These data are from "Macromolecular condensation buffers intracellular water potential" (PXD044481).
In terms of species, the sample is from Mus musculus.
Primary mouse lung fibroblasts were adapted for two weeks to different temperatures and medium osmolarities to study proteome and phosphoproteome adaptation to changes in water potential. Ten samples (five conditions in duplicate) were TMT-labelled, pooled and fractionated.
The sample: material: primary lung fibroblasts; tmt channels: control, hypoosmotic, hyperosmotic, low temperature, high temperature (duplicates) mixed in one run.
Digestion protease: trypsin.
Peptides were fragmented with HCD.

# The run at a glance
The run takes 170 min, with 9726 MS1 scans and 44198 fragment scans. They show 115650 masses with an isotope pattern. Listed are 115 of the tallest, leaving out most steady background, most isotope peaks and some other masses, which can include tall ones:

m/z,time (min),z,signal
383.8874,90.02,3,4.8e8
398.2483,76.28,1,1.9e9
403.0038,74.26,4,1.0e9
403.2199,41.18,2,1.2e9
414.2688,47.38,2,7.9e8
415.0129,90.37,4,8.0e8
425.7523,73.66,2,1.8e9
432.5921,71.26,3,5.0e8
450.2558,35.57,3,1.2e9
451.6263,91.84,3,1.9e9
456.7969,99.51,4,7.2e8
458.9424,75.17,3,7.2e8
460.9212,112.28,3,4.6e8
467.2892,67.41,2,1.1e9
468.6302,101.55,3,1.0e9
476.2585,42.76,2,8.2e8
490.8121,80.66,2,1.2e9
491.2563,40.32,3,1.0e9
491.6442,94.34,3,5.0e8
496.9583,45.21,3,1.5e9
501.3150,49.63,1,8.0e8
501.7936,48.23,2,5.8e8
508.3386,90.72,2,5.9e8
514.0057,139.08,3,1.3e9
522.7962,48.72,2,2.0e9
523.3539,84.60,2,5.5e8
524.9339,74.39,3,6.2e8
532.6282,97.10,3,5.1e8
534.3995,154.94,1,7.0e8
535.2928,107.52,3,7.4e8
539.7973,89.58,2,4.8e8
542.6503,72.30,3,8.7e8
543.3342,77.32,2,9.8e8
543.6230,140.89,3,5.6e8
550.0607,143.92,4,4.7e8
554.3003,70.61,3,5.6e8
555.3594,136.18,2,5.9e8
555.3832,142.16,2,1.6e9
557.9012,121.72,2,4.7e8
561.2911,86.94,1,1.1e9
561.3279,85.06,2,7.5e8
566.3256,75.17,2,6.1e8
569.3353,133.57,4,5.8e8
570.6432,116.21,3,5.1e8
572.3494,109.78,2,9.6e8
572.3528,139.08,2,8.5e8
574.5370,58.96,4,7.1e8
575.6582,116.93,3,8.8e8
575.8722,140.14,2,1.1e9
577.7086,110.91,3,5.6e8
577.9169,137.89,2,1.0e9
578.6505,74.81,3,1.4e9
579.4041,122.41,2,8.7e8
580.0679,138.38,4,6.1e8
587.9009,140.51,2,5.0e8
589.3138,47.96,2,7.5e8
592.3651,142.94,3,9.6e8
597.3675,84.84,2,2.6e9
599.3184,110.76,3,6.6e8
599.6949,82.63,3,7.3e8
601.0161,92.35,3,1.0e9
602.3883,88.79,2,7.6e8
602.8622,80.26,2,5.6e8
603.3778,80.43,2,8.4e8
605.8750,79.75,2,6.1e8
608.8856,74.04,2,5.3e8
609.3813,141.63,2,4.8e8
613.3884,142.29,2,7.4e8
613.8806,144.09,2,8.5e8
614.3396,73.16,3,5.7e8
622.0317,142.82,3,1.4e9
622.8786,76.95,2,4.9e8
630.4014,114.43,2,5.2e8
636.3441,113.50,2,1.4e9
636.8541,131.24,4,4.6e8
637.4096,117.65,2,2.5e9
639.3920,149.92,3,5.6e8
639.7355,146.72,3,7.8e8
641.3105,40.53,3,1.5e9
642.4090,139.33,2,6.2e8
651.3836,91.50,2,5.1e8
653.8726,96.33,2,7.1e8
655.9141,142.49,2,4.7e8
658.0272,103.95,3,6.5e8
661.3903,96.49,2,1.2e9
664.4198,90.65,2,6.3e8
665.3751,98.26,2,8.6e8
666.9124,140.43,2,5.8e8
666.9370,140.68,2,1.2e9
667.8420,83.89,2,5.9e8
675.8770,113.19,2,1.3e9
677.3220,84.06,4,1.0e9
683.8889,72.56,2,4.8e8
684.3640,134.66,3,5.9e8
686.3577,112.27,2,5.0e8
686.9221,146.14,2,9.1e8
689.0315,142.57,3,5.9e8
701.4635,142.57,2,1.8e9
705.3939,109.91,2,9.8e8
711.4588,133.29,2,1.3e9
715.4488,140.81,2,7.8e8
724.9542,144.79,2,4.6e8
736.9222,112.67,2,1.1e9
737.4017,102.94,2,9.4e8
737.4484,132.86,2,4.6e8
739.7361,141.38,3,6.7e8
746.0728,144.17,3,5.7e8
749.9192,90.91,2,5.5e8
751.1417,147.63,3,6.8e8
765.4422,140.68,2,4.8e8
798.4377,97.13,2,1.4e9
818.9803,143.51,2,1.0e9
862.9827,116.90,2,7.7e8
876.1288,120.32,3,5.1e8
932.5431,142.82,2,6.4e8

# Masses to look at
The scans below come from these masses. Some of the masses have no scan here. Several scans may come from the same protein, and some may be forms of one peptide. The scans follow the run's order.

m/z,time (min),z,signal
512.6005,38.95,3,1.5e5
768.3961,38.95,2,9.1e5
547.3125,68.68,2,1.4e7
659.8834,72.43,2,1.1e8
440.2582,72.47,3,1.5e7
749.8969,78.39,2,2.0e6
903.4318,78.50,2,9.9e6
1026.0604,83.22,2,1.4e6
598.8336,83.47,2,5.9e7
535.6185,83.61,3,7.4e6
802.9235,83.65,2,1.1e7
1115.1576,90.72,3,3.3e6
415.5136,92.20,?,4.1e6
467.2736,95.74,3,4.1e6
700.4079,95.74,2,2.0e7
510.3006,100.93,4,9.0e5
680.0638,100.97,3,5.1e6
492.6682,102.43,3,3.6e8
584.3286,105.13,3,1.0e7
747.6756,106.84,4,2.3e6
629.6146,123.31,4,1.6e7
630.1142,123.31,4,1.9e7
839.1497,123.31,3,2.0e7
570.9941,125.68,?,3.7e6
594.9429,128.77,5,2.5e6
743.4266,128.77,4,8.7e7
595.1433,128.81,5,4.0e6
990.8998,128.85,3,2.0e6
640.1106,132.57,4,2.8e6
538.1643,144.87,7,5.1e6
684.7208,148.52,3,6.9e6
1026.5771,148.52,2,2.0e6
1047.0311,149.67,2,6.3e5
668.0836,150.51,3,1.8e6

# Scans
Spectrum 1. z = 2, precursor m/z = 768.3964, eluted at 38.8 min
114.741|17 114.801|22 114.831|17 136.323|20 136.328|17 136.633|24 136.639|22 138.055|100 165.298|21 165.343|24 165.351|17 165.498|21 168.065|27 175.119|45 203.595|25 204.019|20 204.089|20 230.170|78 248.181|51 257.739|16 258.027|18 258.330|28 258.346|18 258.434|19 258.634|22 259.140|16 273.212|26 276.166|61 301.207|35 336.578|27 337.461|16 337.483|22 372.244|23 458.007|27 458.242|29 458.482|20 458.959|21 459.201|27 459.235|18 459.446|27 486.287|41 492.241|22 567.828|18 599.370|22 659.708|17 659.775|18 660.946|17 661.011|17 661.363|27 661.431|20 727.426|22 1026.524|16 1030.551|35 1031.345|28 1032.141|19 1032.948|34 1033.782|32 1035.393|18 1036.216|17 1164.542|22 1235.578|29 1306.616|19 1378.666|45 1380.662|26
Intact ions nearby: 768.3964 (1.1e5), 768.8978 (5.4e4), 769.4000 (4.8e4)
Best candidate: (+229.16)-AANIQTSESETR - 0.99
From: Pleckstrin homology domain-containing family H member 2 (Plekhh2, Q8C115)
Labelled peaks: intact tag 230.170 | y2 276.166 | y1 175.119 | b3 486.287 | b1 301.207 | y11 1235.578 | a1 273.212 | b2 372.244 | b4 599.370 | y4 492.241 | y10 1164.542 | b5 727.426 | y2-NH3 259.140

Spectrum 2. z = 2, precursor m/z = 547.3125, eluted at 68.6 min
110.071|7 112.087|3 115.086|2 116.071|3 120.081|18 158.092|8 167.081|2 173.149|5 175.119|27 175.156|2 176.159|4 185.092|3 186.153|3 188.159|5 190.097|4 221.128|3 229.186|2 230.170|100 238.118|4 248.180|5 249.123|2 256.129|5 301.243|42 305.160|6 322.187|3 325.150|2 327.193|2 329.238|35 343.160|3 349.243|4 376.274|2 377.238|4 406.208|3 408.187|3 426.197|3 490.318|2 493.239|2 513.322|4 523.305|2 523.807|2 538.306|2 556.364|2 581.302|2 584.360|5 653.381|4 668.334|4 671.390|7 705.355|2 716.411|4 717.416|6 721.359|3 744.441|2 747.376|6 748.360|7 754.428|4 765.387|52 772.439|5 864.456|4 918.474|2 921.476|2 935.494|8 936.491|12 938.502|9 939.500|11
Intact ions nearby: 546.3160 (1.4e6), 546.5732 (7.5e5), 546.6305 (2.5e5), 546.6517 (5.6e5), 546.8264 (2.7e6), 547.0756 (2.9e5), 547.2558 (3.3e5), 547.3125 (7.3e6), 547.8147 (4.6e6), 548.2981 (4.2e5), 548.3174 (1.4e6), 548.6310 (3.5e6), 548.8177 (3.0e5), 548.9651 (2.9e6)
Best candidate: (+229.16)-VPSASTFR - 0.99
From: BAR/IMD domain-containing adapter protein 2-like 1 (Baiap2l1, Q9DBJ3)
Labelled peaks: intact tag 230.170 | y7 765.387 | a1 301.243 | b1 329.238 | y1 175.119 | F immonium 120.081 | y1-NH3 158.092 | b5 671.390 | y7-NH3 748.360 | y2-NH3 305.160 | y7-H2O 747.376 | b6 772.439 | b4 584.360 | int PSA 256.129 | b3 513.322 | int PSA-H2O 238.118 | y6 668.334 | b6-H2O 754.428 | b5-H2O 653.381 | R-NH3 immonium 112.087 | int TF-CO 221.128 | int PSAS 343.160 | int PS 185.092 | y3-NH3 406.208 | y2 322.187 | a6 744.441 | y5 581.302 | parent-H2O²⁺ 538.306 | a4 556.364 | int PS-H2O 167.081 | int TF 249.123 | y4-NH3 493.239

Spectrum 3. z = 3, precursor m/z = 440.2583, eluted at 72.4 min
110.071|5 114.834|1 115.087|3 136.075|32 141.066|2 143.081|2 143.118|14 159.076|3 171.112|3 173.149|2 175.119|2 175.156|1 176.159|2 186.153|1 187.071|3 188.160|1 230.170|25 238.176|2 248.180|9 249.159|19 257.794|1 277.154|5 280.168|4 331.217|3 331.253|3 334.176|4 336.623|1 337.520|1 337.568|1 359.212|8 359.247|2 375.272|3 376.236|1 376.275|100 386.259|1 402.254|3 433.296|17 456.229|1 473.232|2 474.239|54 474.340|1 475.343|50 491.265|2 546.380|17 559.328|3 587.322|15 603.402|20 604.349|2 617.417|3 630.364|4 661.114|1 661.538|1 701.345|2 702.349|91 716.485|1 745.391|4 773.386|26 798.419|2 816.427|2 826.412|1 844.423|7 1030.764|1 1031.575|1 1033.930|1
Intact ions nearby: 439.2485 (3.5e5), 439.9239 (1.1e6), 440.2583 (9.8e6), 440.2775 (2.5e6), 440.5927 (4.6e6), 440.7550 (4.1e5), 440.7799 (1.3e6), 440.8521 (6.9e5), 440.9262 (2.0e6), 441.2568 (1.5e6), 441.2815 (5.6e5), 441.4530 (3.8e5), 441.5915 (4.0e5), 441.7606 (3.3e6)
Best candidate: (+229.16)-EDIDAAVK(+229.16) - 0.99
From: Bifunctional glutamate/proline--tRNA ligase (Eprs1, Q8CGC7)
Labelled peaks: y1 376.275 | b4 702.349 | b2 474.239 | y2 475.343 | b5 773.386 | intact tag 230.170 | y3 546.380 | b3 587.322 | int AV-CO 143.118 | b1 359.212 | b6 844.423 | a5 745.391 | y4 617.417 | int DA 187.071 | int DA-CO 159.076 | int AA-CO 115.087 | a1 331.217 | int AV 171.112 | a3 559.328 | a6 816.427 | y2²⁺ 238.176 | y1-NH3 359.247 | int AA 143.081 | b2-H2O 456.229 | b6-H2O 826.412

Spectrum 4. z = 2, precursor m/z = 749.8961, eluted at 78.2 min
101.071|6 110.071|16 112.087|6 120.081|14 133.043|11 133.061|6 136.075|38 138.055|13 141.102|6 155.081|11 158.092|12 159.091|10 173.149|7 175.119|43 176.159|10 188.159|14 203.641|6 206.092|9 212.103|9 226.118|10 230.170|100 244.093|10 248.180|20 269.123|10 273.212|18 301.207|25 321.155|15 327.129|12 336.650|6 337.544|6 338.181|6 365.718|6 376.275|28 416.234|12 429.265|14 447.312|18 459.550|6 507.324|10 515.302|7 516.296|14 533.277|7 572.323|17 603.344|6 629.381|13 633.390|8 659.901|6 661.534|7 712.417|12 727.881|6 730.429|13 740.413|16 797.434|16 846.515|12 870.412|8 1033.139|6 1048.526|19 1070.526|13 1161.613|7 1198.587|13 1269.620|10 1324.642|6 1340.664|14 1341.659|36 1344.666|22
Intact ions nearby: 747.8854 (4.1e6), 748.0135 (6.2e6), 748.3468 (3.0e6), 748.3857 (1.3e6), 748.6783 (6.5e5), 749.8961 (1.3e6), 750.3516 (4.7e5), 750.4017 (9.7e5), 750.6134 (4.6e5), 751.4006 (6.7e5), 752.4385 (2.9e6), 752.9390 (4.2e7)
Best candidate: (+229.16)-AQSLTC(+57.02)TGLYR - 0.99
From: Sorting nexin-21 (Snx21, Q3UR97)
Labelled peaks: intact tag 230.170 | y1 175.119 | Y immonium 136.075 | b1 301.207 | b8 1048.526 | a1 273.212 | y2-NH3 321.155 | b3 516.296 | b2 429.265 | y9 1070.526 | b5 730.429 | b4 629.381 | y10 1198.587 | y1-NH3 158.092 | b5-H2O 712.417 | C(cam) immonium 133.043 | y7 870.412 | b9 1161.613 | y2 338.181 | R-NH3 immonium 112.087 | Q immonium 101.071

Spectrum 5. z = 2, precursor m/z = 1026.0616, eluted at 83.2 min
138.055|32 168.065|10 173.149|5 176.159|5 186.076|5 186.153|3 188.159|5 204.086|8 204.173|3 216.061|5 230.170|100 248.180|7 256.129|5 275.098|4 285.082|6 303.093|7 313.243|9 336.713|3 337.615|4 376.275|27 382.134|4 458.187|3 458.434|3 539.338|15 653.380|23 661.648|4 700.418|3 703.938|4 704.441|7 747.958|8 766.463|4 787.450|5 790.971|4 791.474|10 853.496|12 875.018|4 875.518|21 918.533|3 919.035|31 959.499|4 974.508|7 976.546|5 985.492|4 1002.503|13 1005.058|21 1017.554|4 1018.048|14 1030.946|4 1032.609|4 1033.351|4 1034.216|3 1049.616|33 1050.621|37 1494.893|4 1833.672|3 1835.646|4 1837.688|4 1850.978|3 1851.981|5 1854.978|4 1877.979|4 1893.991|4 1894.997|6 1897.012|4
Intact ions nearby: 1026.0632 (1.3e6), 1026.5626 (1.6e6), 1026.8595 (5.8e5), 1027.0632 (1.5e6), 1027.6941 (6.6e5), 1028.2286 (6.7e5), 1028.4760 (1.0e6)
Best candidate: not identified

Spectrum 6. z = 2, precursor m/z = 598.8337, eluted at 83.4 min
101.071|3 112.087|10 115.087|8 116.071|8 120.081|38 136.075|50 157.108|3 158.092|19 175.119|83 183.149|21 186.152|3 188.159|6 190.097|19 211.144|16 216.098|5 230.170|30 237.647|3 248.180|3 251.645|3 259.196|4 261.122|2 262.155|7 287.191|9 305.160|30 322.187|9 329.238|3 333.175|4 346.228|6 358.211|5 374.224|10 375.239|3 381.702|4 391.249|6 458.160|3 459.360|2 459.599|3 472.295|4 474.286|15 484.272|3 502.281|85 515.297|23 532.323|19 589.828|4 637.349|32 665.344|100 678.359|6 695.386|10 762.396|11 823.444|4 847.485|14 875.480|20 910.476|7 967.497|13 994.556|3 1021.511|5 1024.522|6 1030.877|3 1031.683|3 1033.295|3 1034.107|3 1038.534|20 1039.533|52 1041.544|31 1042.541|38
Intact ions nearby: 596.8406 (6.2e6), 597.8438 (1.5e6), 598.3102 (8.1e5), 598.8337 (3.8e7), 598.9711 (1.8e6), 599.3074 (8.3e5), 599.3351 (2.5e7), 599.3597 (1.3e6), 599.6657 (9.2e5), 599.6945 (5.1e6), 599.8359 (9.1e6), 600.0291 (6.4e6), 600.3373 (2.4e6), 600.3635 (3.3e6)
Best candidate: (+229.16)-GSQYPIFR - 0.99
From: Thrombospondin type-1 domain-containing protein 4 (Thsd4, Q3UTY6)
Labelled peaks: b4 665.344 | b3 502.281 | y1 175.119 | Y immonium 136.075 | F immonium 120.081 | a4 637.349 | y2-NH3 305.160 | intact tag 230.170 | y4-NH3 515.297 | int PI-CO 183.149 | b6 875.480 | y4 532.323 | y1-NH3 158.092 | int PI 211.144 | a3 474.286 | a6 847.485 | b5 762.396 | b2 374.224 | y5 695.386 | R-NH3 immonium 112.087 | b1 287.191 | y2 322.187 | y7 910.476 | a2 346.228 | y5-NH3 678.359 | int SQ 216.098 | int PIF 358.211 | a1 259.196 | y6 823.444 | parent-H2O²⁺ 589.828 | y1-H2O 157.108 | b3-H2O 484.272 | Q immonium 101.071 | int YP 261.122

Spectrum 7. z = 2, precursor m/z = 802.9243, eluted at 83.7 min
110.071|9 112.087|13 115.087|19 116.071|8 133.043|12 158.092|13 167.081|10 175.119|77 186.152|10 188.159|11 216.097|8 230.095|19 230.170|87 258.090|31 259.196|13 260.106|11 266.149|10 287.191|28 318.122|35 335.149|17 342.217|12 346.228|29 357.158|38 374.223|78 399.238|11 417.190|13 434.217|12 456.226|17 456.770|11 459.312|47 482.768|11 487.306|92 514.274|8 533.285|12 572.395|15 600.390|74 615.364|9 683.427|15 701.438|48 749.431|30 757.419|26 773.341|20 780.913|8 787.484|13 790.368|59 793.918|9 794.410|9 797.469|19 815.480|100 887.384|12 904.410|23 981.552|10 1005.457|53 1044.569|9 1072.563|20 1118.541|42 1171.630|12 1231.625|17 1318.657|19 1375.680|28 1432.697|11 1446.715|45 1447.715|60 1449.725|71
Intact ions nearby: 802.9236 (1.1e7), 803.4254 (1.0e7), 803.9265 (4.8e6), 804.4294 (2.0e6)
Best candidate: (+229.16)-GSIITNPC(+57.02)VVC(+57.02)R - 0.99
From: DnaJ homolog subfamily A member 3, mitochondrial (Dnaja3, Q99M87)
Labelled peaks: b6 815.480 | b3 487.306 | intact tag 230.170 | b2 374.223 | y1 175.119 | b4 600.390 | y6 790.368 | y8 1005.457 | b5 701.438 | a3 459.312 | y9 1118.541 | int PC(+57.02)V 357.158 | y2-NH3 318.122 | int PC(+57.02) 258.090 | a2 346.228 | b1 287.191 | y7 904.410 | y6-NH3 773.341 | b8 1072.563 | int PC(+57.02)-CO 230.095 | b6-H2O 797.469 | y11 1318.657 | y10 1231.625 | int PC(+57.02)VV 456.226 | y2 335.149 | b5-H2O 683.427 | a4 572.395 | R-NH3 immonium 112.087 | a1 259.196 | y1-NH3 158.092 | y3-NH3 417.190 | a6 787.484 | y7-NH3 887.384 | y3 434.217 | C(cam) immonium 133.043 | b9 1171.630 | y4 533.285 | int C(+57.02)V 260.106 | a8 1044.569 | parent-H2O²⁺ 793.918 | parent-NH3²⁺ 794.410 | int TN 216.097

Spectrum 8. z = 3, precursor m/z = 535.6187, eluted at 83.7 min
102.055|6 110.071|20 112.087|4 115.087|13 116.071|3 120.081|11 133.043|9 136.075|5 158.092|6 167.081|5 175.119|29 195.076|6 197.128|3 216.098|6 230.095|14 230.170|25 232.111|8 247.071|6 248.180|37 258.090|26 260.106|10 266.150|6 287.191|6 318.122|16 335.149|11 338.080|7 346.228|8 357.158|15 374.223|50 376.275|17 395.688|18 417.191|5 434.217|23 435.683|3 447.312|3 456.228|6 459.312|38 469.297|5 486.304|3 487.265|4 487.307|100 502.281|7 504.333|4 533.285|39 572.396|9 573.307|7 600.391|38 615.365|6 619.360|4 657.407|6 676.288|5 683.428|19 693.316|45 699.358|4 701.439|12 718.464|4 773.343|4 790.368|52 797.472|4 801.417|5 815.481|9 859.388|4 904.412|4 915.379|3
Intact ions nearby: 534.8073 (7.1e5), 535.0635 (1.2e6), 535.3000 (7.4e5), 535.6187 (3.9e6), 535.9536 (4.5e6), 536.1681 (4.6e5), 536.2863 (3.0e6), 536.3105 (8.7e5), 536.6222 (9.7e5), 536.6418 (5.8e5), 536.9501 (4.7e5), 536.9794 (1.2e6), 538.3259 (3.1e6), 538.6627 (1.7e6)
Same neutral mass as scan 7, in a different charge state and at about the same time. Shared peaks include scan 7's b5, b6, y1, y2, y3, y4, y6 and y7.
Best candidate: (+229.16)-GSIITNPC(+57.02)VVC(+57.02)R - 0.99
From: DnaJ homolog subfamily A member 3, mitochondrial (Dnaja3, Q99M87)
Labelled peaks: b3 487.307 | y6 790.368 | b2 374.223 | y5 693.316 | y4 533.285 | a3 459.312 | b4 600.391 | y1 175.119 | int PC(+57.02) 258.090 | intact tag 230.170 | y3 434.217 | b5-H2O 683.428 | y6²⁺ 395.688 | y2-NH3 318.122 | int PC(+57.02)V 357.158 | int PC(+57.02)-CO 230.095 | b5 701.439 | y2 335.149 | int C(+57.02)V 260.106 | a4 572.396 | b6 815.481 | C(cam) immonium 133.043 | a2 346.228 | int C(+57.02)V-CO 232.111 | y1-NH3 158.092 | int PC(+57.02)VV 456.228 | b1 287.191 | int TN 216.098 | y3-NH3 417.191 | y5-NH3 676.288 | b3-H2O 469.297 | y7 904.412 | b6-H2O 797.472 | R-NH3 immonium 112.087 | y6-NH3 773.343

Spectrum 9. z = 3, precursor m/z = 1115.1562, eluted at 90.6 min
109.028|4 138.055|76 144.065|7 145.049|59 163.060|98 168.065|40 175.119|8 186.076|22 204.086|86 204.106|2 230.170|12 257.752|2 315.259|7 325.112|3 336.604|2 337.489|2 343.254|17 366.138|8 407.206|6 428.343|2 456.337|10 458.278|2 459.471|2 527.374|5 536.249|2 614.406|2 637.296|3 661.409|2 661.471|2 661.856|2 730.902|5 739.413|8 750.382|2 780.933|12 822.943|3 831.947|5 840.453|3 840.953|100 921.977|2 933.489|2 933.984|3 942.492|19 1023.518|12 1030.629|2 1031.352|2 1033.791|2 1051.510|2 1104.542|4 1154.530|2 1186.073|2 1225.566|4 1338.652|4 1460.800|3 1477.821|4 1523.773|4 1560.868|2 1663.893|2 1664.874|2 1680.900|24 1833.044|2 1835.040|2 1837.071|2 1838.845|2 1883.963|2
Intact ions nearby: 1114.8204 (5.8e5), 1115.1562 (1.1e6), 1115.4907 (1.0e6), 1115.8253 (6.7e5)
Best candidate: (+229.16)-LIASN(+1864.63)ITETMR isolated at M+1 - 0.90
From: NPC intracellular cholesterol transporter 1 (Npc1, O35604)
Labelled peaks: Y1²⁺ 840.953 | HexNAc oxonium 204.086 | HexNAc fragment oxonium 138.055 | HexNAc-2H2O oxonium 168.065 | Y1 1680.900 | HexNAc-H2O oxonium 186.076 | Y2²⁺ 942.492 | b1 343.254 | Y3²⁺ 1023.518 | intact tag 230.170 | b2 456.337 | Y0²⁺ 739.413 | y1 175.119 | HexHexNAc oxonium 366.138 | a1 315.259 | HexNAc fragment oxonium 144.065 | y3 407.206 | b3 527.374 | Y0 1477.821 | Y4²⁺ 1104.542 | y5 637.296 | Y2 1883.963 | b4 614.406 | y4 536.249 | a2 428.343 | y3²⁺ 204.106 | y6 750.382

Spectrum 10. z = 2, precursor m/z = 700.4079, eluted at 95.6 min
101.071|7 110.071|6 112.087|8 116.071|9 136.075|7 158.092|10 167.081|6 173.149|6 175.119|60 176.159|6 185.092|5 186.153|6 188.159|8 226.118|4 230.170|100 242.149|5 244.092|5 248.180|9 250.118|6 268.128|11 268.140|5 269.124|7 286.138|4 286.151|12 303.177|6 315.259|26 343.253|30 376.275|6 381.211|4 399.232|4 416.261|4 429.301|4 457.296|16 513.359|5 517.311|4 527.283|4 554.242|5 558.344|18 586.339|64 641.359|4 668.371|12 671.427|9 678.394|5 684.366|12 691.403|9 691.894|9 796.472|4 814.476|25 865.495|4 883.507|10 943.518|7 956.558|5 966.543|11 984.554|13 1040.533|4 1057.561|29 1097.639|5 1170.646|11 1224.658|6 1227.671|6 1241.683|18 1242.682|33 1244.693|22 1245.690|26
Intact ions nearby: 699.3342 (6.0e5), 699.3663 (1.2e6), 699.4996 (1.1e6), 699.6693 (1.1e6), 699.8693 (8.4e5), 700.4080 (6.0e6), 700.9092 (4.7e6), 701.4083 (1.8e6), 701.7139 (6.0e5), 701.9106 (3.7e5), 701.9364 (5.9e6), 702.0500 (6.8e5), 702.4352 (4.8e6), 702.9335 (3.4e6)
Best candidate: (+229.16)-LNELPSTLQR - 0.99
From: Numb-like protein (Numbl, O08919)
Labelled peaks: intact tag 230.170 | b3 586.339 | y1 175.119 | b1 343.253 | y9 1057.561 | a1 315.259 | y7 814.476 | a3 558.344 | b2 457.296 | b7 984.554 | y2-NH3 286.151 | y6-NH3 684.366 | b7-H2O 966.543 | int PST-H2O 268.128 | b6 883.507 | y1-NH3 158.092 | parent-NH3²⁺ 691.894 | parent-H2O²⁺ 691.403 | R-NH3 immonium 112.087 | y8 943.518 | Q immonium 101.071 | int PS-H2O 167.081 | y2 303.177 | int LQ 242.149 | int PS 185.092 | b8 1097.639 | int NE 244.092 | a7 956.558 | int PSTLQ 527.283 | b5 796.472 | a2 429.301 | b6-H2O 865.495 | y9-NH3 1040.533 | y3-NH3 399.232 | y3 416.261 | int PST 286.138 | y4 517.311

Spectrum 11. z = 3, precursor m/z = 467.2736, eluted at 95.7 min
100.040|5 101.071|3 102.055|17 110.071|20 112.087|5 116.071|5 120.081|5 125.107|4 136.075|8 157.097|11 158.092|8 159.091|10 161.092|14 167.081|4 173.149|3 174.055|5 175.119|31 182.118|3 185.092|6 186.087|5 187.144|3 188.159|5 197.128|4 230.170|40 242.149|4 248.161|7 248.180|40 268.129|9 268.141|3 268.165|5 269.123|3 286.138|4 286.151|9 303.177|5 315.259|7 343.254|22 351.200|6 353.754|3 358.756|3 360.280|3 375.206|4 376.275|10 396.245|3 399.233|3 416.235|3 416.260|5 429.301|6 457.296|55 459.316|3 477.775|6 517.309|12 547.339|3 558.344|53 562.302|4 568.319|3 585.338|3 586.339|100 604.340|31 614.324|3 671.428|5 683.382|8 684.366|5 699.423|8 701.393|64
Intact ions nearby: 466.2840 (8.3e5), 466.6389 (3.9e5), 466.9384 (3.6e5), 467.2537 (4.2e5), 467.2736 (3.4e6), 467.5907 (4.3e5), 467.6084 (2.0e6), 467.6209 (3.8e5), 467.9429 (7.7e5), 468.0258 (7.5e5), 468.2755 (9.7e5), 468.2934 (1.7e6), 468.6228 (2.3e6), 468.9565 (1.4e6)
The same neutral mass as scan 10, at another charge and at about the same time. Shared peaks include that scan's b1, b2, b3, y1, y2, y3 and y4.
Best candidate: (+229.16)-LNELPSTLQR - 0.99
From: Numb-like protein (Numbl, O08919)
Labelled peaks: b3 586.339 | y6 701.393 | b2 457.296 | a3 558.344 | intact tag 230.170 | y5 604.340 | y1 175.119 | b1 343.254 | E immonium 102.055 | y4 517.309 | int PS-CO 157.097 | y2-NH3 286.151 | int PST-H2O 268.129 | b4 699.423 | y6-H2O 683.382 | y1-NH3 158.092 | a1 315.259 | y6²⁺ 351.200 | int PS 185.092 | a2 429.301 | R-NH3 immonium 112.087 | a4 671.428 | y3 416.260 | y2 303.177 | y6-NH3 684.366 | int LQ 242.149 | int PST 286.138 | int PS-H2O 167.081 | y3-NH3 399.233 | Q immonium 101.071

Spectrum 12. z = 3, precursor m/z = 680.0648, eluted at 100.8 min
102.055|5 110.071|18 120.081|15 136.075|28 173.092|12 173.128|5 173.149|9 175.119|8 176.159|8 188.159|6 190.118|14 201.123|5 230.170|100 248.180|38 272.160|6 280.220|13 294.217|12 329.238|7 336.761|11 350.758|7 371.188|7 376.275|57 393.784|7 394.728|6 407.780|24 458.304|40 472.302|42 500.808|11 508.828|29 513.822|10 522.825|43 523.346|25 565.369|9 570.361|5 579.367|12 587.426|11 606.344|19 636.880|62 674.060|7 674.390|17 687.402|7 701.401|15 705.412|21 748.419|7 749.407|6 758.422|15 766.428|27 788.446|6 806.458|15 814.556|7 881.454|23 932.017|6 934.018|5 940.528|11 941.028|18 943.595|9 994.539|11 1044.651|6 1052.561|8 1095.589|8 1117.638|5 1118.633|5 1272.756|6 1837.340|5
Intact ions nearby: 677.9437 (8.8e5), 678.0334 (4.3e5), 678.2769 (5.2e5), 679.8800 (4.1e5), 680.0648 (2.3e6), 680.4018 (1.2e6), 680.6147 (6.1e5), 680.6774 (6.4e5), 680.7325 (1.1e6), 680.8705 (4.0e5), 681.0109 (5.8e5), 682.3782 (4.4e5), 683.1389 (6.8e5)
Best candidate: (+229.16)-K(+229.16)LNETLDENFK(+229.16) - 0.99
From: BAR/IMD domain-containing adapter protein 2-like 1 (Baiap2l1, Q9DBJ3)
Labelled peaks: intact tag 230.170 | b7²⁺ 636.880 | y1 376.275 | b5²⁺ 522.825 | b4²⁺ 472.302 | y4 766.428 | y2 523.346 | b3²⁺ 407.780 | y5 881.454 | parent-NH3³⁺ 674.390 | F immonium 120.081 | b9²⁺ 758.422 | b8²⁺ 701.401 | b1²⁺ 294.217 | b6²⁺ 579.367 | y6 994.539 | b1 587.426 | b5-H2O²⁺ 513.822 | b4 943.595 | y7 1095.589 | b2²⁺ 350.758 | parent-H2O³⁺ 674.060 | b3 814.556 | y4-H2O 748.419 | y4-NH3 749.407 | b7 1272.756 | b5 1044.651 | E immonium 102.055 | b6-H2O²⁺ 570.361

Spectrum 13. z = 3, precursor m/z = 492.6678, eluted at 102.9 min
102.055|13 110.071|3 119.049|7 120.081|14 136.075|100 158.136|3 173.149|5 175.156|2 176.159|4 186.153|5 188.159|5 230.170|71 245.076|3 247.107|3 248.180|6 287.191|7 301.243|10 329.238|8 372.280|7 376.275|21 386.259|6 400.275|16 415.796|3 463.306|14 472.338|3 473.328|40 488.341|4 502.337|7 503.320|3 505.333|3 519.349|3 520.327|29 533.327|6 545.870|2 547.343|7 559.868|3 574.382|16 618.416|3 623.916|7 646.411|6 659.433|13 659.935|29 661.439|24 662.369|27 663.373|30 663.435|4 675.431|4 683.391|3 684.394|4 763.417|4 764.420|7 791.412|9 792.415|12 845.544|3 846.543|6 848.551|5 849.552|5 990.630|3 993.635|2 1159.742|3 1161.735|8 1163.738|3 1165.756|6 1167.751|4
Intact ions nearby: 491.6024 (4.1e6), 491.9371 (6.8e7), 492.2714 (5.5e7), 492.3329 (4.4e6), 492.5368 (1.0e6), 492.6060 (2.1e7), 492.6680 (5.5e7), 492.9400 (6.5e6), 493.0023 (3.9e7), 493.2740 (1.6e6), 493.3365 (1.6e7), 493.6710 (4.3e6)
Best candidate: (+229.16)-VGFLK(+229.16)PK(+229.16) - 0.99
From: Serine protease 23 (Prss23, Q9D6X6)
Labelled peaks: intact tag 230.170 | y2 473.328 | y1 376.275 | y6²⁺ 574.382 | F immonium 120.081 | a1 301.243 | b1 329.238 | b5²⁺ 502.337 | b2 386.259 | b3 533.327 | b4 646.411 | y4²⁺ 472.338 | y3²⁺ 415.796 | a4 618.416 | a3 505.333 | y5²⁺ 545.870
Likely co-fragmented peptide: (+229.16)-GLFDEYGSK(+229.16) (3+), giving b2 400.275 | y2 463.306 | y3 520.327 | b3 547.343 | b4 662.369 | y4 683.391 | b5 791.412

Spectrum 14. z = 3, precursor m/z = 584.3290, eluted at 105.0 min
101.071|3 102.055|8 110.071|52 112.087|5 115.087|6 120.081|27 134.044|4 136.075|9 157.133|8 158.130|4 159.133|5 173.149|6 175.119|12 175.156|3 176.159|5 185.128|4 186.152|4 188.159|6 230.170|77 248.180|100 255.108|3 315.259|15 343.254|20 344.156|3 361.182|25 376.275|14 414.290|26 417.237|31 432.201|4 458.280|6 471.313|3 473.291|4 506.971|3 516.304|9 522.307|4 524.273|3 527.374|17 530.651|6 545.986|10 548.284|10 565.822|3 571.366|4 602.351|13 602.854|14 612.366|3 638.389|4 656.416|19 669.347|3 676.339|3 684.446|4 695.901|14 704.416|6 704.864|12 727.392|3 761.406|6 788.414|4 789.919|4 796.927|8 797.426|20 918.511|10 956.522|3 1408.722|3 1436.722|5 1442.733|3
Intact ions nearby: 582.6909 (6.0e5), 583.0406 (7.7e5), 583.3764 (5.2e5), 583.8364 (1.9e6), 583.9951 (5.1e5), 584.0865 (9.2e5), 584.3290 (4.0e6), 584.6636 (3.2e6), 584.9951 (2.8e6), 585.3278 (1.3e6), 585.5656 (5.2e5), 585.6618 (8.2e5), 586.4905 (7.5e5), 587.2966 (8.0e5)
Best candidate: (+229.16)-IALEFDK(+229.16)DRAD - 0.99
From: Serine beta-lactamase-like protein LACTB, mitochondrial (Lactb, Q9EP89)
Labelled peaks: intact tag 230.170 | y5²⁺ 417.237 | F immonium 120.081 | b2 414.290 | y3 361.182 | b1 343.254 | b4 656.416 | b3 527.374 | a1 315.259 | b8²⁺ 695.901 | y10²⁺ 704.864 | b6 918.511 | y7²⁺ 548.284 | E immonium 102.055 | R-NH3 immonium 112.087 | y1 134.044 | b7²⁺ 638.389 | y3-NH3 344.156 | y9²⁺ 669.347 | y10 1408.722

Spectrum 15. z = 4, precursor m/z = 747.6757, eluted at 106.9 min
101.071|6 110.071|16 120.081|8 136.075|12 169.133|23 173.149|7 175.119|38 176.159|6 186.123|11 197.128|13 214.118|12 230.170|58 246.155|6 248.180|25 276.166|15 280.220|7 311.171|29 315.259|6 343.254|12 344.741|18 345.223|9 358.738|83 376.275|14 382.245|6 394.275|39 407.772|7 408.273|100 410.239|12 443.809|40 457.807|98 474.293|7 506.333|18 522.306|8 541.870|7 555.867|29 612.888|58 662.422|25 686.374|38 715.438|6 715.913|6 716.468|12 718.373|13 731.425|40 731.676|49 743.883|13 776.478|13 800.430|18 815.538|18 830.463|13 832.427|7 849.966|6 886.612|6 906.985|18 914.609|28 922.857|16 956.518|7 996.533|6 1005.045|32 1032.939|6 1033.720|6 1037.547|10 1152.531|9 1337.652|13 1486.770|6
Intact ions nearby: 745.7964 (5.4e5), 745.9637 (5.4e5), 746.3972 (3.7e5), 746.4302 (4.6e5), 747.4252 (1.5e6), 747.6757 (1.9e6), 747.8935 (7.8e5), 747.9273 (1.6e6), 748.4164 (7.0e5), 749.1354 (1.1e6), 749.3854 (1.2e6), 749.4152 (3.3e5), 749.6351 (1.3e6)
Best candidate: (+229.16)-K(+229.16)EVVPVNVLDAQEEM(+15.99)K(+229.16)EVAR isolated at M+1 - 0.99
From: Bifunctional glutamate/proline--tRNA ligase (Eprs1, Q8CGC7)
Labelled peaks: b3²⁺ 408.273 | b4²⁺ 457.807 | b2²⁺ 358.738 | b7²⁺ 612.888 | intact tag 230.170 | parent-CH4SO⁴⁺+i 731.676 | parent-CH4SO⁴⁺ 731.425 | y1 175.119 | y10-CH4SO²⁺ 686.374 | b6²⁺ 555.867 | int PVN 311.171 | b4 914.609 | b8²⁺ 662.422 | int VP-CO 169.133 | b3 815.538 | y12-CH4SO²⁺ 800.430 | b5²⁺ 506.333 | int VP 197.128 | y10²⁺ 718.373 | b10²⁺ 776.478 | int VN 214.118 | int VPVN 410.239 | b2 716.468 | int VN-CO 186.123 | y3 345.223 | y12²⁺ 832.427 | Q immonium 101.071 | y11-CH4SO 1486.770 | a4 886.612 | y2 246.155

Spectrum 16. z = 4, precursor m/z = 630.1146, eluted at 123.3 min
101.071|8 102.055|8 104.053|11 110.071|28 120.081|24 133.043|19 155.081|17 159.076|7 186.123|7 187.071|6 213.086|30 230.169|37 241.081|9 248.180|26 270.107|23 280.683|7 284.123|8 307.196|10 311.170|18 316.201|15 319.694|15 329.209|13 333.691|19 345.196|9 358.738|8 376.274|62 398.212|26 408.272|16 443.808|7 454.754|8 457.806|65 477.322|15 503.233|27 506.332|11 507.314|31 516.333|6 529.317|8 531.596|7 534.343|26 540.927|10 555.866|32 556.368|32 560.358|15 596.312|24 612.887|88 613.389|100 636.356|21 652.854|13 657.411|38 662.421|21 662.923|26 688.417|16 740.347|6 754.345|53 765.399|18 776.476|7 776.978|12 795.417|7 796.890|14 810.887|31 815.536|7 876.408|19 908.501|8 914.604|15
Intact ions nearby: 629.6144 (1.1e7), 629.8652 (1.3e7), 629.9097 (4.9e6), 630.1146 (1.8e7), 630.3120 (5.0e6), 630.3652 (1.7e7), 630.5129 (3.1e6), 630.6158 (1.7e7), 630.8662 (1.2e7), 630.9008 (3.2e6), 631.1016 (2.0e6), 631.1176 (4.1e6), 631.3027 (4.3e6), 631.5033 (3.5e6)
Best candidate: (+229.16)-K(+229.16)EVVPVNVLDAQEEMK(+229.16) isolated at M+2 - 0.95
From: Bifunctional glutamate/proline--tRNA ligase (Eprs1, Q8CGC7)
Labelled peaks: b7²⁺+i 613.389 | b7²⁺ 612.887 | b4²⁺ 457.806 | y1 376.274 | intact tag 230.169 | b6²⁺+i 556.368 | b6²⁺ 555.866 | y2 507.314 | b8²⁺+i 662.923 | y3 636.356 | b8²⁺ 662.421 | y4 765.399 | int PVN 311.170 | b3²⁺ 408.272 | b4 914.604 | b10²⁺+i 776.978 | M immonium 104.053 | b5²⁺ 506.332 | Q immonium 101.071 | b2²⁺ 358.738 | E immonium 102.055 | b10²⁺ 776.476 | b3 815.536

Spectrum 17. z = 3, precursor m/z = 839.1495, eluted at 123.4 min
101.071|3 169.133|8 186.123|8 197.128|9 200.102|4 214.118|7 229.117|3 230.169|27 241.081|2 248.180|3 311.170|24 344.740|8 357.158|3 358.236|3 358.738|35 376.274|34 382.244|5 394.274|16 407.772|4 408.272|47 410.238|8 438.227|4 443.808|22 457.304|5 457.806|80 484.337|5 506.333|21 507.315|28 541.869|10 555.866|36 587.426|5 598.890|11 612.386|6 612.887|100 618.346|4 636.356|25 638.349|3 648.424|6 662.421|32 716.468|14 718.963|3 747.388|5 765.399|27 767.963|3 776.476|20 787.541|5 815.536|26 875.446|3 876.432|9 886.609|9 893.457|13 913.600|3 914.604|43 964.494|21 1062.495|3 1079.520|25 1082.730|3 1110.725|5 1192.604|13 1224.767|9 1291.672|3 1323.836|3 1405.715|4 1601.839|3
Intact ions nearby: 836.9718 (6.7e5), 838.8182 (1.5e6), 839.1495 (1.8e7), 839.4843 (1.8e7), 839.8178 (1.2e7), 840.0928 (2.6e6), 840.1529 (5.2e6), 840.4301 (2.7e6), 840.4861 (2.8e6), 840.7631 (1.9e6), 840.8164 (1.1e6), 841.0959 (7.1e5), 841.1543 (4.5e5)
Best candidate: (+229.16)-K(+229.16)EVVPVNVLDAQEEMK(+229.16) - 0.99
From: Bifunctional glutamate/proline--tRNA ligase (Eprs1, Q8CGC7)
Labelled peaks: b7²⁺ 612.887 | b4²⁺ 457.806 | b3²⁺ 408.272 | b4 914.604 | b6²⁺ 555.866 | b2²⁺ 358.738 | y1 376.274 | b8²⁺ 662.421 | y2 507.315 | y4 765.399 | intact tag 230.169 | b3 815.536 | y7 1079.520 | y3 636.356 | int PVN 311.170 | b5²⁺ 506.333 | y6 964.494 | b10²⁺ 776.476 | b2 716.468 | y8 1192.604 | y5 893.457 | b7 1224.767 | a4 886.609 | int VP 197.128 | y5-NH3 876.432 | int VN-CO 186.123 | int VPVN 410.238 | int VP-CO 169.133 | int VN 214.118 | a3 787.541 | b1 587.426 | b6 1110.725 | y4-H2O 747.388 | y3-H2O 618.346 | y10 1405.715 | int AQ 200.102 | y5-H2O²⁺ 438.227 | int EV 229.117 | y12 1601.839 | y5-H2O 875.446 | y7-NH3 1062.495 | b9²⁺ 718.963 | b8 1323.836 | int PVNVLD 638.349 | b10-NH3²⁺ 767.963 | Q immonium 101.071 | a6 1082.730 | y9 1291.672

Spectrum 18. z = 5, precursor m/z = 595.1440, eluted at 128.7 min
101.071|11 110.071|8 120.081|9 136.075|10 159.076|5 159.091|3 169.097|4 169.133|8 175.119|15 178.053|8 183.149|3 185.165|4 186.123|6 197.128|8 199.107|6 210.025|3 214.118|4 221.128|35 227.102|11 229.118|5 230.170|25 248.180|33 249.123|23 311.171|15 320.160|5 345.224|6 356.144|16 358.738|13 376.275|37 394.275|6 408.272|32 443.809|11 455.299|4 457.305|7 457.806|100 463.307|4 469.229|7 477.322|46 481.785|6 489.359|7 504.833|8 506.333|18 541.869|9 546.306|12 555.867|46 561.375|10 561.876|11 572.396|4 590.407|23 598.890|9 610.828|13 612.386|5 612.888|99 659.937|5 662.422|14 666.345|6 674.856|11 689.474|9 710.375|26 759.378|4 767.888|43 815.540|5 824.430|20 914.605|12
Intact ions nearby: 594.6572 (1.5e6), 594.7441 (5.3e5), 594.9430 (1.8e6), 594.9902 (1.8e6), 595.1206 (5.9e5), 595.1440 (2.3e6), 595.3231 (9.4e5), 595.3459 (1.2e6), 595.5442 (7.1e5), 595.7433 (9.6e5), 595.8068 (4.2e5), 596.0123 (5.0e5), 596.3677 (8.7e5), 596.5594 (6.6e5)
Best candidate: (+229.16)-K(+229.16)EVVPVNVLDAQEEMK(+229.16)EVAR isolated at M+1 - 0.99
From: Bifunctional glutamate/proline--tRNA ligase (Eprs1, Q8CGC7)
Labelled peaks: b4²⁺ 457.806 | b7²⁺ 612.888 | b6²⁺ 555.867 | y11²⁺ 767.888 | b3²⁺ 408.272 | y10²⁺ 710.375 | intact tag 230.170 | y12²⁺ 824.430 | b5²⁺ 506.333 | int PVN 311.171 | y1 175.119 | b8²⁺ 662.422 | b2²⁺ 358.738 | y8²⁺ 610.828 | b4 914.605 | y7²⁺ 546.306 | Q immonium 101.071 | y9²⁺ 674.856 | int VP-CO 169.133 | int VP 197.128 | y9-NH3²⁺ 666.345 | y6²⁺ 481.785 | int VN-CO 186.123 | y3 345.224 | int EV 229.118 | b3 815.540 | y11-NH3²⁺ 759.378 | int VN 214.118

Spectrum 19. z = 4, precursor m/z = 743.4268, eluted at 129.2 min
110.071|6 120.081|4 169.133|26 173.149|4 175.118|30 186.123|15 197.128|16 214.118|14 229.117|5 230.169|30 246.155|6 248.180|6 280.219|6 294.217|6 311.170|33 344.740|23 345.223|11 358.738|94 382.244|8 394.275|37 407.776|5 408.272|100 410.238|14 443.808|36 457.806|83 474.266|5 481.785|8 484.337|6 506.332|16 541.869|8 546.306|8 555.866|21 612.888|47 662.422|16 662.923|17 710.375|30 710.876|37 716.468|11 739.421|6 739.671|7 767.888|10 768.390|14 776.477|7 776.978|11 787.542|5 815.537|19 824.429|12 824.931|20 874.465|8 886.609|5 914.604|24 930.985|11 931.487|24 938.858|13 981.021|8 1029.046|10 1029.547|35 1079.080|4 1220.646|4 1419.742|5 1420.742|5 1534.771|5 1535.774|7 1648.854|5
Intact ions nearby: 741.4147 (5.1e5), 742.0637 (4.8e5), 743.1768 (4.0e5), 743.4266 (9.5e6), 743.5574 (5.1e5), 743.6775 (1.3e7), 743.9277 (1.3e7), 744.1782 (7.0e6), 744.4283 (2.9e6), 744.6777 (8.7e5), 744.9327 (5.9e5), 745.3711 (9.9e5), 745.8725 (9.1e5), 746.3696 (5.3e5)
Relative to scan 17, this peptide measures about 455.25 Da heavier. Recurring here: that scan's b3²⁺, b4, b4²⁺, b5²⁺, b6²⁺, b7²⁺, b8²⁺ and b10²⁺. Shifted by that mass: that scan's y4 to 1220.646 (y8 here), y6 to 1419.742 (y10 here), y7 to 1534.771 (y11 here).
Best candidate: (+229.16)-K(+229.16)EVVPVNVLDAQEEMK(+229.16)EVAR - 0.99
From: Bifunctional glutamate/proline--tRNA ligase (Eprs1, Q8CGC7)
Labelled peaks: b3²⁺ 408.272 | b2²⁺ 358.738 | b4²⁺ 457.806 | b7²⁺ 612.888 | y10²⁺+i 710.876 | int PVN 311.170 | y10²⁺ 710.375 | intact tag 230.169 | y1 175.118 | int VP-CO 169.133 | y14²⁺+i 931.487 | b4 914.604 | b6²⁺ 555.866 | y12²⁺+i 824.931 | b3 815.537 | b8²⁺+i 662.923 | b8²⁺ 662.422 | b5²⁺ 506.332 | int VP 197.128 | int VN-CO 186.123 | int VPVN 410.238 | y11²⁺+i 768.390 | int VN 214.118 | y12²⁺ 824.429 | b2 716.468 | y14²⁺ 930.985 | y3 345.223 | b10²⁺+i 776.978 | y11²⁺ 767.888 | y16²⁺ 1029.046 | y6²⁺ 481.785 | y7²⁺ 546.306 | b10²⁺ 776.477 | y11+i 1535.774 | b1²⁺ 294.217 | y2 246.155 | a3 787.542 | y10+i 1420.742 | a4 886.609 | y11 1534.771 | int EV 229.117 | y4 474.266 | y10 1419.742 | y8 1220.646

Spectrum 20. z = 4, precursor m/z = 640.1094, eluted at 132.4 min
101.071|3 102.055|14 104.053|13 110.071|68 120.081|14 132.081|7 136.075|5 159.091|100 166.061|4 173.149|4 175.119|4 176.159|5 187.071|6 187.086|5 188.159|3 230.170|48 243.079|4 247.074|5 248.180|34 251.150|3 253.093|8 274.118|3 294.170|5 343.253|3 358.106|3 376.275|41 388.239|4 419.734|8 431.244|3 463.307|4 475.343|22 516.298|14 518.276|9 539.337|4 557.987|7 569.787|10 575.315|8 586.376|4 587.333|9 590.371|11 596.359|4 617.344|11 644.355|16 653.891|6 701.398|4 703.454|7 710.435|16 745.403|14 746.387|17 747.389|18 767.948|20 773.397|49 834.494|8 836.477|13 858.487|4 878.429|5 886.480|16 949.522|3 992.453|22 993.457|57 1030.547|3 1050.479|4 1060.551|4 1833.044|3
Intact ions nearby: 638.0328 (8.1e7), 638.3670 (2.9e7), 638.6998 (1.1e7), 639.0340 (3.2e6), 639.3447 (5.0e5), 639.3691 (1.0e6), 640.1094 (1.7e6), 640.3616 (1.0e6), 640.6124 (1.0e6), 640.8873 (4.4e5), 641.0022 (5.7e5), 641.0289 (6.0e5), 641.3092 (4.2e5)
Best candidate: (+229.16)-GTQAGEIHDLK(+229.16)DMLDVK(+229.16) - 0.99
From: ELKS/Rab6-interacting/CAST family member 1 (Erc1, Q99MI1)
Labelled peaks: H immonium 110.071 | b6 773.397 | intact tag 230.170 | y1 376.275 | y2 475.343 | y9²⁺ 767.948 | y8²⁺ 710.435 | b7 886.480 | b5 644.355 | E immonium 102.055 | b3 516.298 | a6 745.403 | y10²⁺ 836.477 | M immonium 104.053 | y3 590.371 | b9²⁺ 569.787 | b4 587.333 | y5 834.494 | int HD 253.093 | b12³⁺ 575.315 | y10³⁺ 557.987 | y4 703.454 | y7²⁺ 653.891 | int GE 187.071 | int DM 247.074 | int DLK(+229.16)D 701.398 | a7 858.487 | b2 388.239 | int DLK(+229.16) 586.376 | Q immonium 101.071 | y6 949.522 | int IH 251.150

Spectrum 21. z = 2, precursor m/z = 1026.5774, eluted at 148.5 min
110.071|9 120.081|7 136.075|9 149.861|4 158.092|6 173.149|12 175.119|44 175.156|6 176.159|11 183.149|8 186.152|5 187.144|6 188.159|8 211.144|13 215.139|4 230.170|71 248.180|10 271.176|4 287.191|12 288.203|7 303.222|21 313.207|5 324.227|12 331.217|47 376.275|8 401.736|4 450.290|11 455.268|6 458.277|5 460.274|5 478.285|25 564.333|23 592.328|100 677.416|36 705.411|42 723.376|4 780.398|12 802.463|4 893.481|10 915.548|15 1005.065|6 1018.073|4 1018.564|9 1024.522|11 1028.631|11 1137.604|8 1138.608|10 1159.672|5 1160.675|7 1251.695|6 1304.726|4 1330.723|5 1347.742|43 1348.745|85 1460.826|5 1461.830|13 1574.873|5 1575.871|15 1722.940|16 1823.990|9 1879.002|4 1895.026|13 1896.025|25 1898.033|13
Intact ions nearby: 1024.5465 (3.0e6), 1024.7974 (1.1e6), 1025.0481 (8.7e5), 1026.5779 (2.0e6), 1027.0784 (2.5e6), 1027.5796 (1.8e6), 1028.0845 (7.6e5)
Best candidate: (+229.16)-TFNLPLLMLGGGGYTIR - 0.99
From: Histone deacetylase 2 (Hdac2, P70288)
Labelled peaks: b3 592.328 | intact tag 230.170 | b1 331.217 | y1 175.119 | y13 1347.742 | b4 705.411 | a4 677.416 | b2 478.285 | a3 564.333 | a1 303.222 | b6 915.548 | int LP 211.144 | y8 780.398 | int LPL 324.227 | y10 1024.522 | b7 1028.631 | a2 450.290 | y9 893.481 | y11+i 1138.608 | Y immonium 136.075 | y11 1137.604 | int LP-CO 183.149 | y2 288.203 | b8+i 1160.675 | F immonium 120.081 | y1-NH3 158.092 | int PLLM 455.268 | int TI-CO 187.144 | y14 1460.826 | y15 1574.873 | b8 1159.672 | y13-NH3 1330.723 | b2-H2O 460.274 | y2-NH3 271.176 | int TI 215.139 | y7 723.376 | b5 802.463

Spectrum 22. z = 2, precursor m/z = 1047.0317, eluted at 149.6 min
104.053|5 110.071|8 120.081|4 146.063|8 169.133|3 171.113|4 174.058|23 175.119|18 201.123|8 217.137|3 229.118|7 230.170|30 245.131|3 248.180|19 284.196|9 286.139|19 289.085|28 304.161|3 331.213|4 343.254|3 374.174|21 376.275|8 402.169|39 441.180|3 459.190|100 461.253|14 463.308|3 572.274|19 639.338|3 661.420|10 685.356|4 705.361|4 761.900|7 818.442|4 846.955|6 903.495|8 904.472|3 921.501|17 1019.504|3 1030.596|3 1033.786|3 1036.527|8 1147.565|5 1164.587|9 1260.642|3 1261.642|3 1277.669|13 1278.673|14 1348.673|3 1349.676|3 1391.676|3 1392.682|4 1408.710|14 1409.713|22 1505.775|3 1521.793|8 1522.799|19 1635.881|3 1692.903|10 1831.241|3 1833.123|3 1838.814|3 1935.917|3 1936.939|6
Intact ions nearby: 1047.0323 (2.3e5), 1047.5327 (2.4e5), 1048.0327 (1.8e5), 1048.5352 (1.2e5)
Best candidate: (+42.01)-MDLGLLMLQDMEK(+229.16)ER - 0.99
From: N-acylglucosamine 2-epimerase (Renbp, A0A8Z1SL50)
Labelled peaks: b4 459.190 | b3 402.169 | intact tag 230.170 | b2 289.085 | b1 174.058 | y9+i 1409.713 | a3 374.174 | int DLG 286.139 | b5 572.274 | y1 175.119 | y5 921.501 | y9 1408.710 | y8+i 1278.673 | y8 1277.669 | y3 661.420 | y7 1164.587 | int LGL 284.196 | y10 1521.793 | y5-H2O 903.495 | a1 146.063 | y6 1036.527 | int DL-CO 201.123 | int DL 229.118 | y7-NH3 1147.565 | M immonium 104.053 | b6 685.356 | int LG 171.113 | y9-NH3+i 1392.682 | y8-NH3+i 1261.642 | int LM 245.131 | int LM-CO 217.137 | y6-NH3 1019.504 | y9-NH3 1391.676 | y8²⁺ 639.338 | b4-H2O 441.180 | y8-NH3 1260.642 | y2 304.161 | y5-NH3 904.472

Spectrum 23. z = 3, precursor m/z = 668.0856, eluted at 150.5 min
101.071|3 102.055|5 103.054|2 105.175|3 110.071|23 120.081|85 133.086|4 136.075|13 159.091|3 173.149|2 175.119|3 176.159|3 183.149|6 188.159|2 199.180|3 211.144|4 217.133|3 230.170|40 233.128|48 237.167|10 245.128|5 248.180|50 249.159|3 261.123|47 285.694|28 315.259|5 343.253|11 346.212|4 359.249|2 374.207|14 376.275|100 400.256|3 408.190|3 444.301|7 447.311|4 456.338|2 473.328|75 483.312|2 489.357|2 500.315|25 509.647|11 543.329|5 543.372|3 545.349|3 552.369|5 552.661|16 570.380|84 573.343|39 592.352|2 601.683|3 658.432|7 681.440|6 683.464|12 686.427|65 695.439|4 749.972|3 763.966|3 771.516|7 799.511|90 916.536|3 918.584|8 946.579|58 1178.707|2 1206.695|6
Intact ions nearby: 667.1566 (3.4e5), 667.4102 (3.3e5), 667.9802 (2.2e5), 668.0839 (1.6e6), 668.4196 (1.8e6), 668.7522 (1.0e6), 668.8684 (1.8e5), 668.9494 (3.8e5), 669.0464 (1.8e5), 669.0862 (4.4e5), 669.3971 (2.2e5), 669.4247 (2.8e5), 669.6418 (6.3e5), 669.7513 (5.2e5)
Best candidate: (+229.16)-LTELLFPYILPPK(+229.16) - 0.99
From: Sorting nexin-14 (Snx14, Q8BHY8)
Labelled peaks: y1 376.275 | b5 799.511 | F immonium 120.081 | y3 570.380 | y2 473.328 | b4 686.427 | b6 946.579 | int PY-CO 233.128 | int PY 261.123 | intact tag 230.170 | b3 573.343 | y3²⁺ 285.694 | int PYI 374.207 | Y immonium 136.075 | y4 683.464 | b1 343.253 | y2²⁺ 237.167 | a6 918.584 | a5 771.516 | b2 444.301 | a4 658.432 | int LP-CO 183.149 | b8 1206.695 | y3-H2O 552.369 | E immonium 102.055 | a1 315.259 | int FP 245.128 | int LP 211.144 | a3 545.349 | int FPY 408.190 | int FP-CO 217.133 | a8 1178.707 | y1-NH3 359.249

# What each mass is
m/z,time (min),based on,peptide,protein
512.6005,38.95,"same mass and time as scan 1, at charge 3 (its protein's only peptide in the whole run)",(+229.16)-AANIQTSESETR,Plekhh2 (rests on one peptide)
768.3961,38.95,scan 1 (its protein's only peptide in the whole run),(+229.16)-AANIQTSESETR,Plekhh2 (rests on one peptide)
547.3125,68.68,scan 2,(+229.16)-VPSASTFR,Baiap2l1
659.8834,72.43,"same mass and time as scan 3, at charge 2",(+229.16)-EDIDAAVK(+229.16),Eprs1
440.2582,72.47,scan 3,(+229.16)-EDIDAAVK(+229.16),Eprs1
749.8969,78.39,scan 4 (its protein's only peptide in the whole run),(+229.16)-AQSLTC(+57.02)TGLYR,Snx21 (rests on one peptide)
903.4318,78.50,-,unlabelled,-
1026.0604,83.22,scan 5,unlabelled,-
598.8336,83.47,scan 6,(+229.16)-GSQYPIFR,Thsd4
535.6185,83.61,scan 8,(+229.16)-GSIITNPC(+57.02)VVC(+57.02)R,Dnaja3
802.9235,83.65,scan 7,(+229.16)-GSIITNPC(+57.02)VVC(+57.02)R,Dnaja3
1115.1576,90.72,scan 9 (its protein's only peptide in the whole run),(+229.16)-LIASN(+1864.63)ITETMR isolated at M+1,Npc1 (rests on one peptide)
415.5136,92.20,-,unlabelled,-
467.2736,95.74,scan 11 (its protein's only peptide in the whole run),(+229.16)-LNELPSTLQR,Numbl (rests on one peptide)
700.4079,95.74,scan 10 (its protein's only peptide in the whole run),(+229.16)-LNELPSTLQR,Numbl (rests on one peptide)
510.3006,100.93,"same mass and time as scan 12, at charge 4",(+229.16)-K(+229.16)LNETLDENFK(+229.16),Baiap2l1
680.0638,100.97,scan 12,(+229.16)-K(+229.16)LNETLDENFK(+229.16),Baiap2l1
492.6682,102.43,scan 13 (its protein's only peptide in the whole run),(+229.16)-VGFLK(+229.16)PK(+229.16),Prss23 (rests on one peptide)
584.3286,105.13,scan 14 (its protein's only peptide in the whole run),(+229.16)-IALEFDK(+229.16)DRAD,Lactb (rests on one peptide)
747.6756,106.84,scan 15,(+229.16)-K(+229.16)EVVPVNVLDAQEEM(+15.99)K(+229.16)EVAR isolated at M+1,Eprs1
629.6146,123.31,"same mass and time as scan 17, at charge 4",(+229.16)-K(+229.16)EVVPVNVLDAQEEMK(+229.16),Eprs1
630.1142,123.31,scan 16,(+229.16)-K(+229.16)EVVPVNVLDAQEEMK(+229.16) isolated at M+2,Eprs1
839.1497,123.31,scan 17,(+229.16)-K(+229.16)EVVPVNVLDAQEEMK(+229.16),Eprs1
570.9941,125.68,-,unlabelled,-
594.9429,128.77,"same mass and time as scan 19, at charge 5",(+229.16)-K(+229.16)EVVPVNVLDAQEEMK(+229.16)EVAR,Eprs1
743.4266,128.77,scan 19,(+229.16)-K(+229.16)EVVPVNVLDAQEEMK(+229.16)EVAR,Eprs1
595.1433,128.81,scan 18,(+229.16)-K(+229.16)EVVPVNVLDAQEEMK(+229.16)EVAR isolated at M+1,Eprs1
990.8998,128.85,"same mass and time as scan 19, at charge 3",(+229.16)-K(+229.16)EVVPVNVLDAQEEMK(+229.16)EVAR,Eprs1
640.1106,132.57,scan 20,(+229.16)-GTQAGEIHDLK(+229.16)DMLDVK(+229.16),Erc1
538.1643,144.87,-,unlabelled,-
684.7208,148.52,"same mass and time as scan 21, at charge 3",(+229.16)-TFNLPLLMLGGGGYTIR,Hdac2
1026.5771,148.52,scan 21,(+229.16)-TFNLPLLMLGGGGYTIR,Hdac2
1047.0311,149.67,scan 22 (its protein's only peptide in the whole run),(+42.01)-MDLGLLMLQDMEK(+229.16)ER,Renbp (rests on one peptide)
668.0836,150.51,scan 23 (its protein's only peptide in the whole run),(+229.16)-LTELLFPYILPPK(+229.16),Snx14 (rests on one peptide)

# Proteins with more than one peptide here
- Scans 2 and 12: 2 peptides of BAR/IMD domain-containing adapter protein 2-like 1 (Baiap2l1, Q9DBJ3). These scans cover residues 84-94 and 457-464 of its 514 residues.
- Scans 3, 15, 16, 17, 18 and 19: 3 peptides of Bifunctional glutamate/proline--tRNA ligase (Eprs1, Q8CGC7). These scans cover residues 513-532 and 775-782 of its 1512 residues.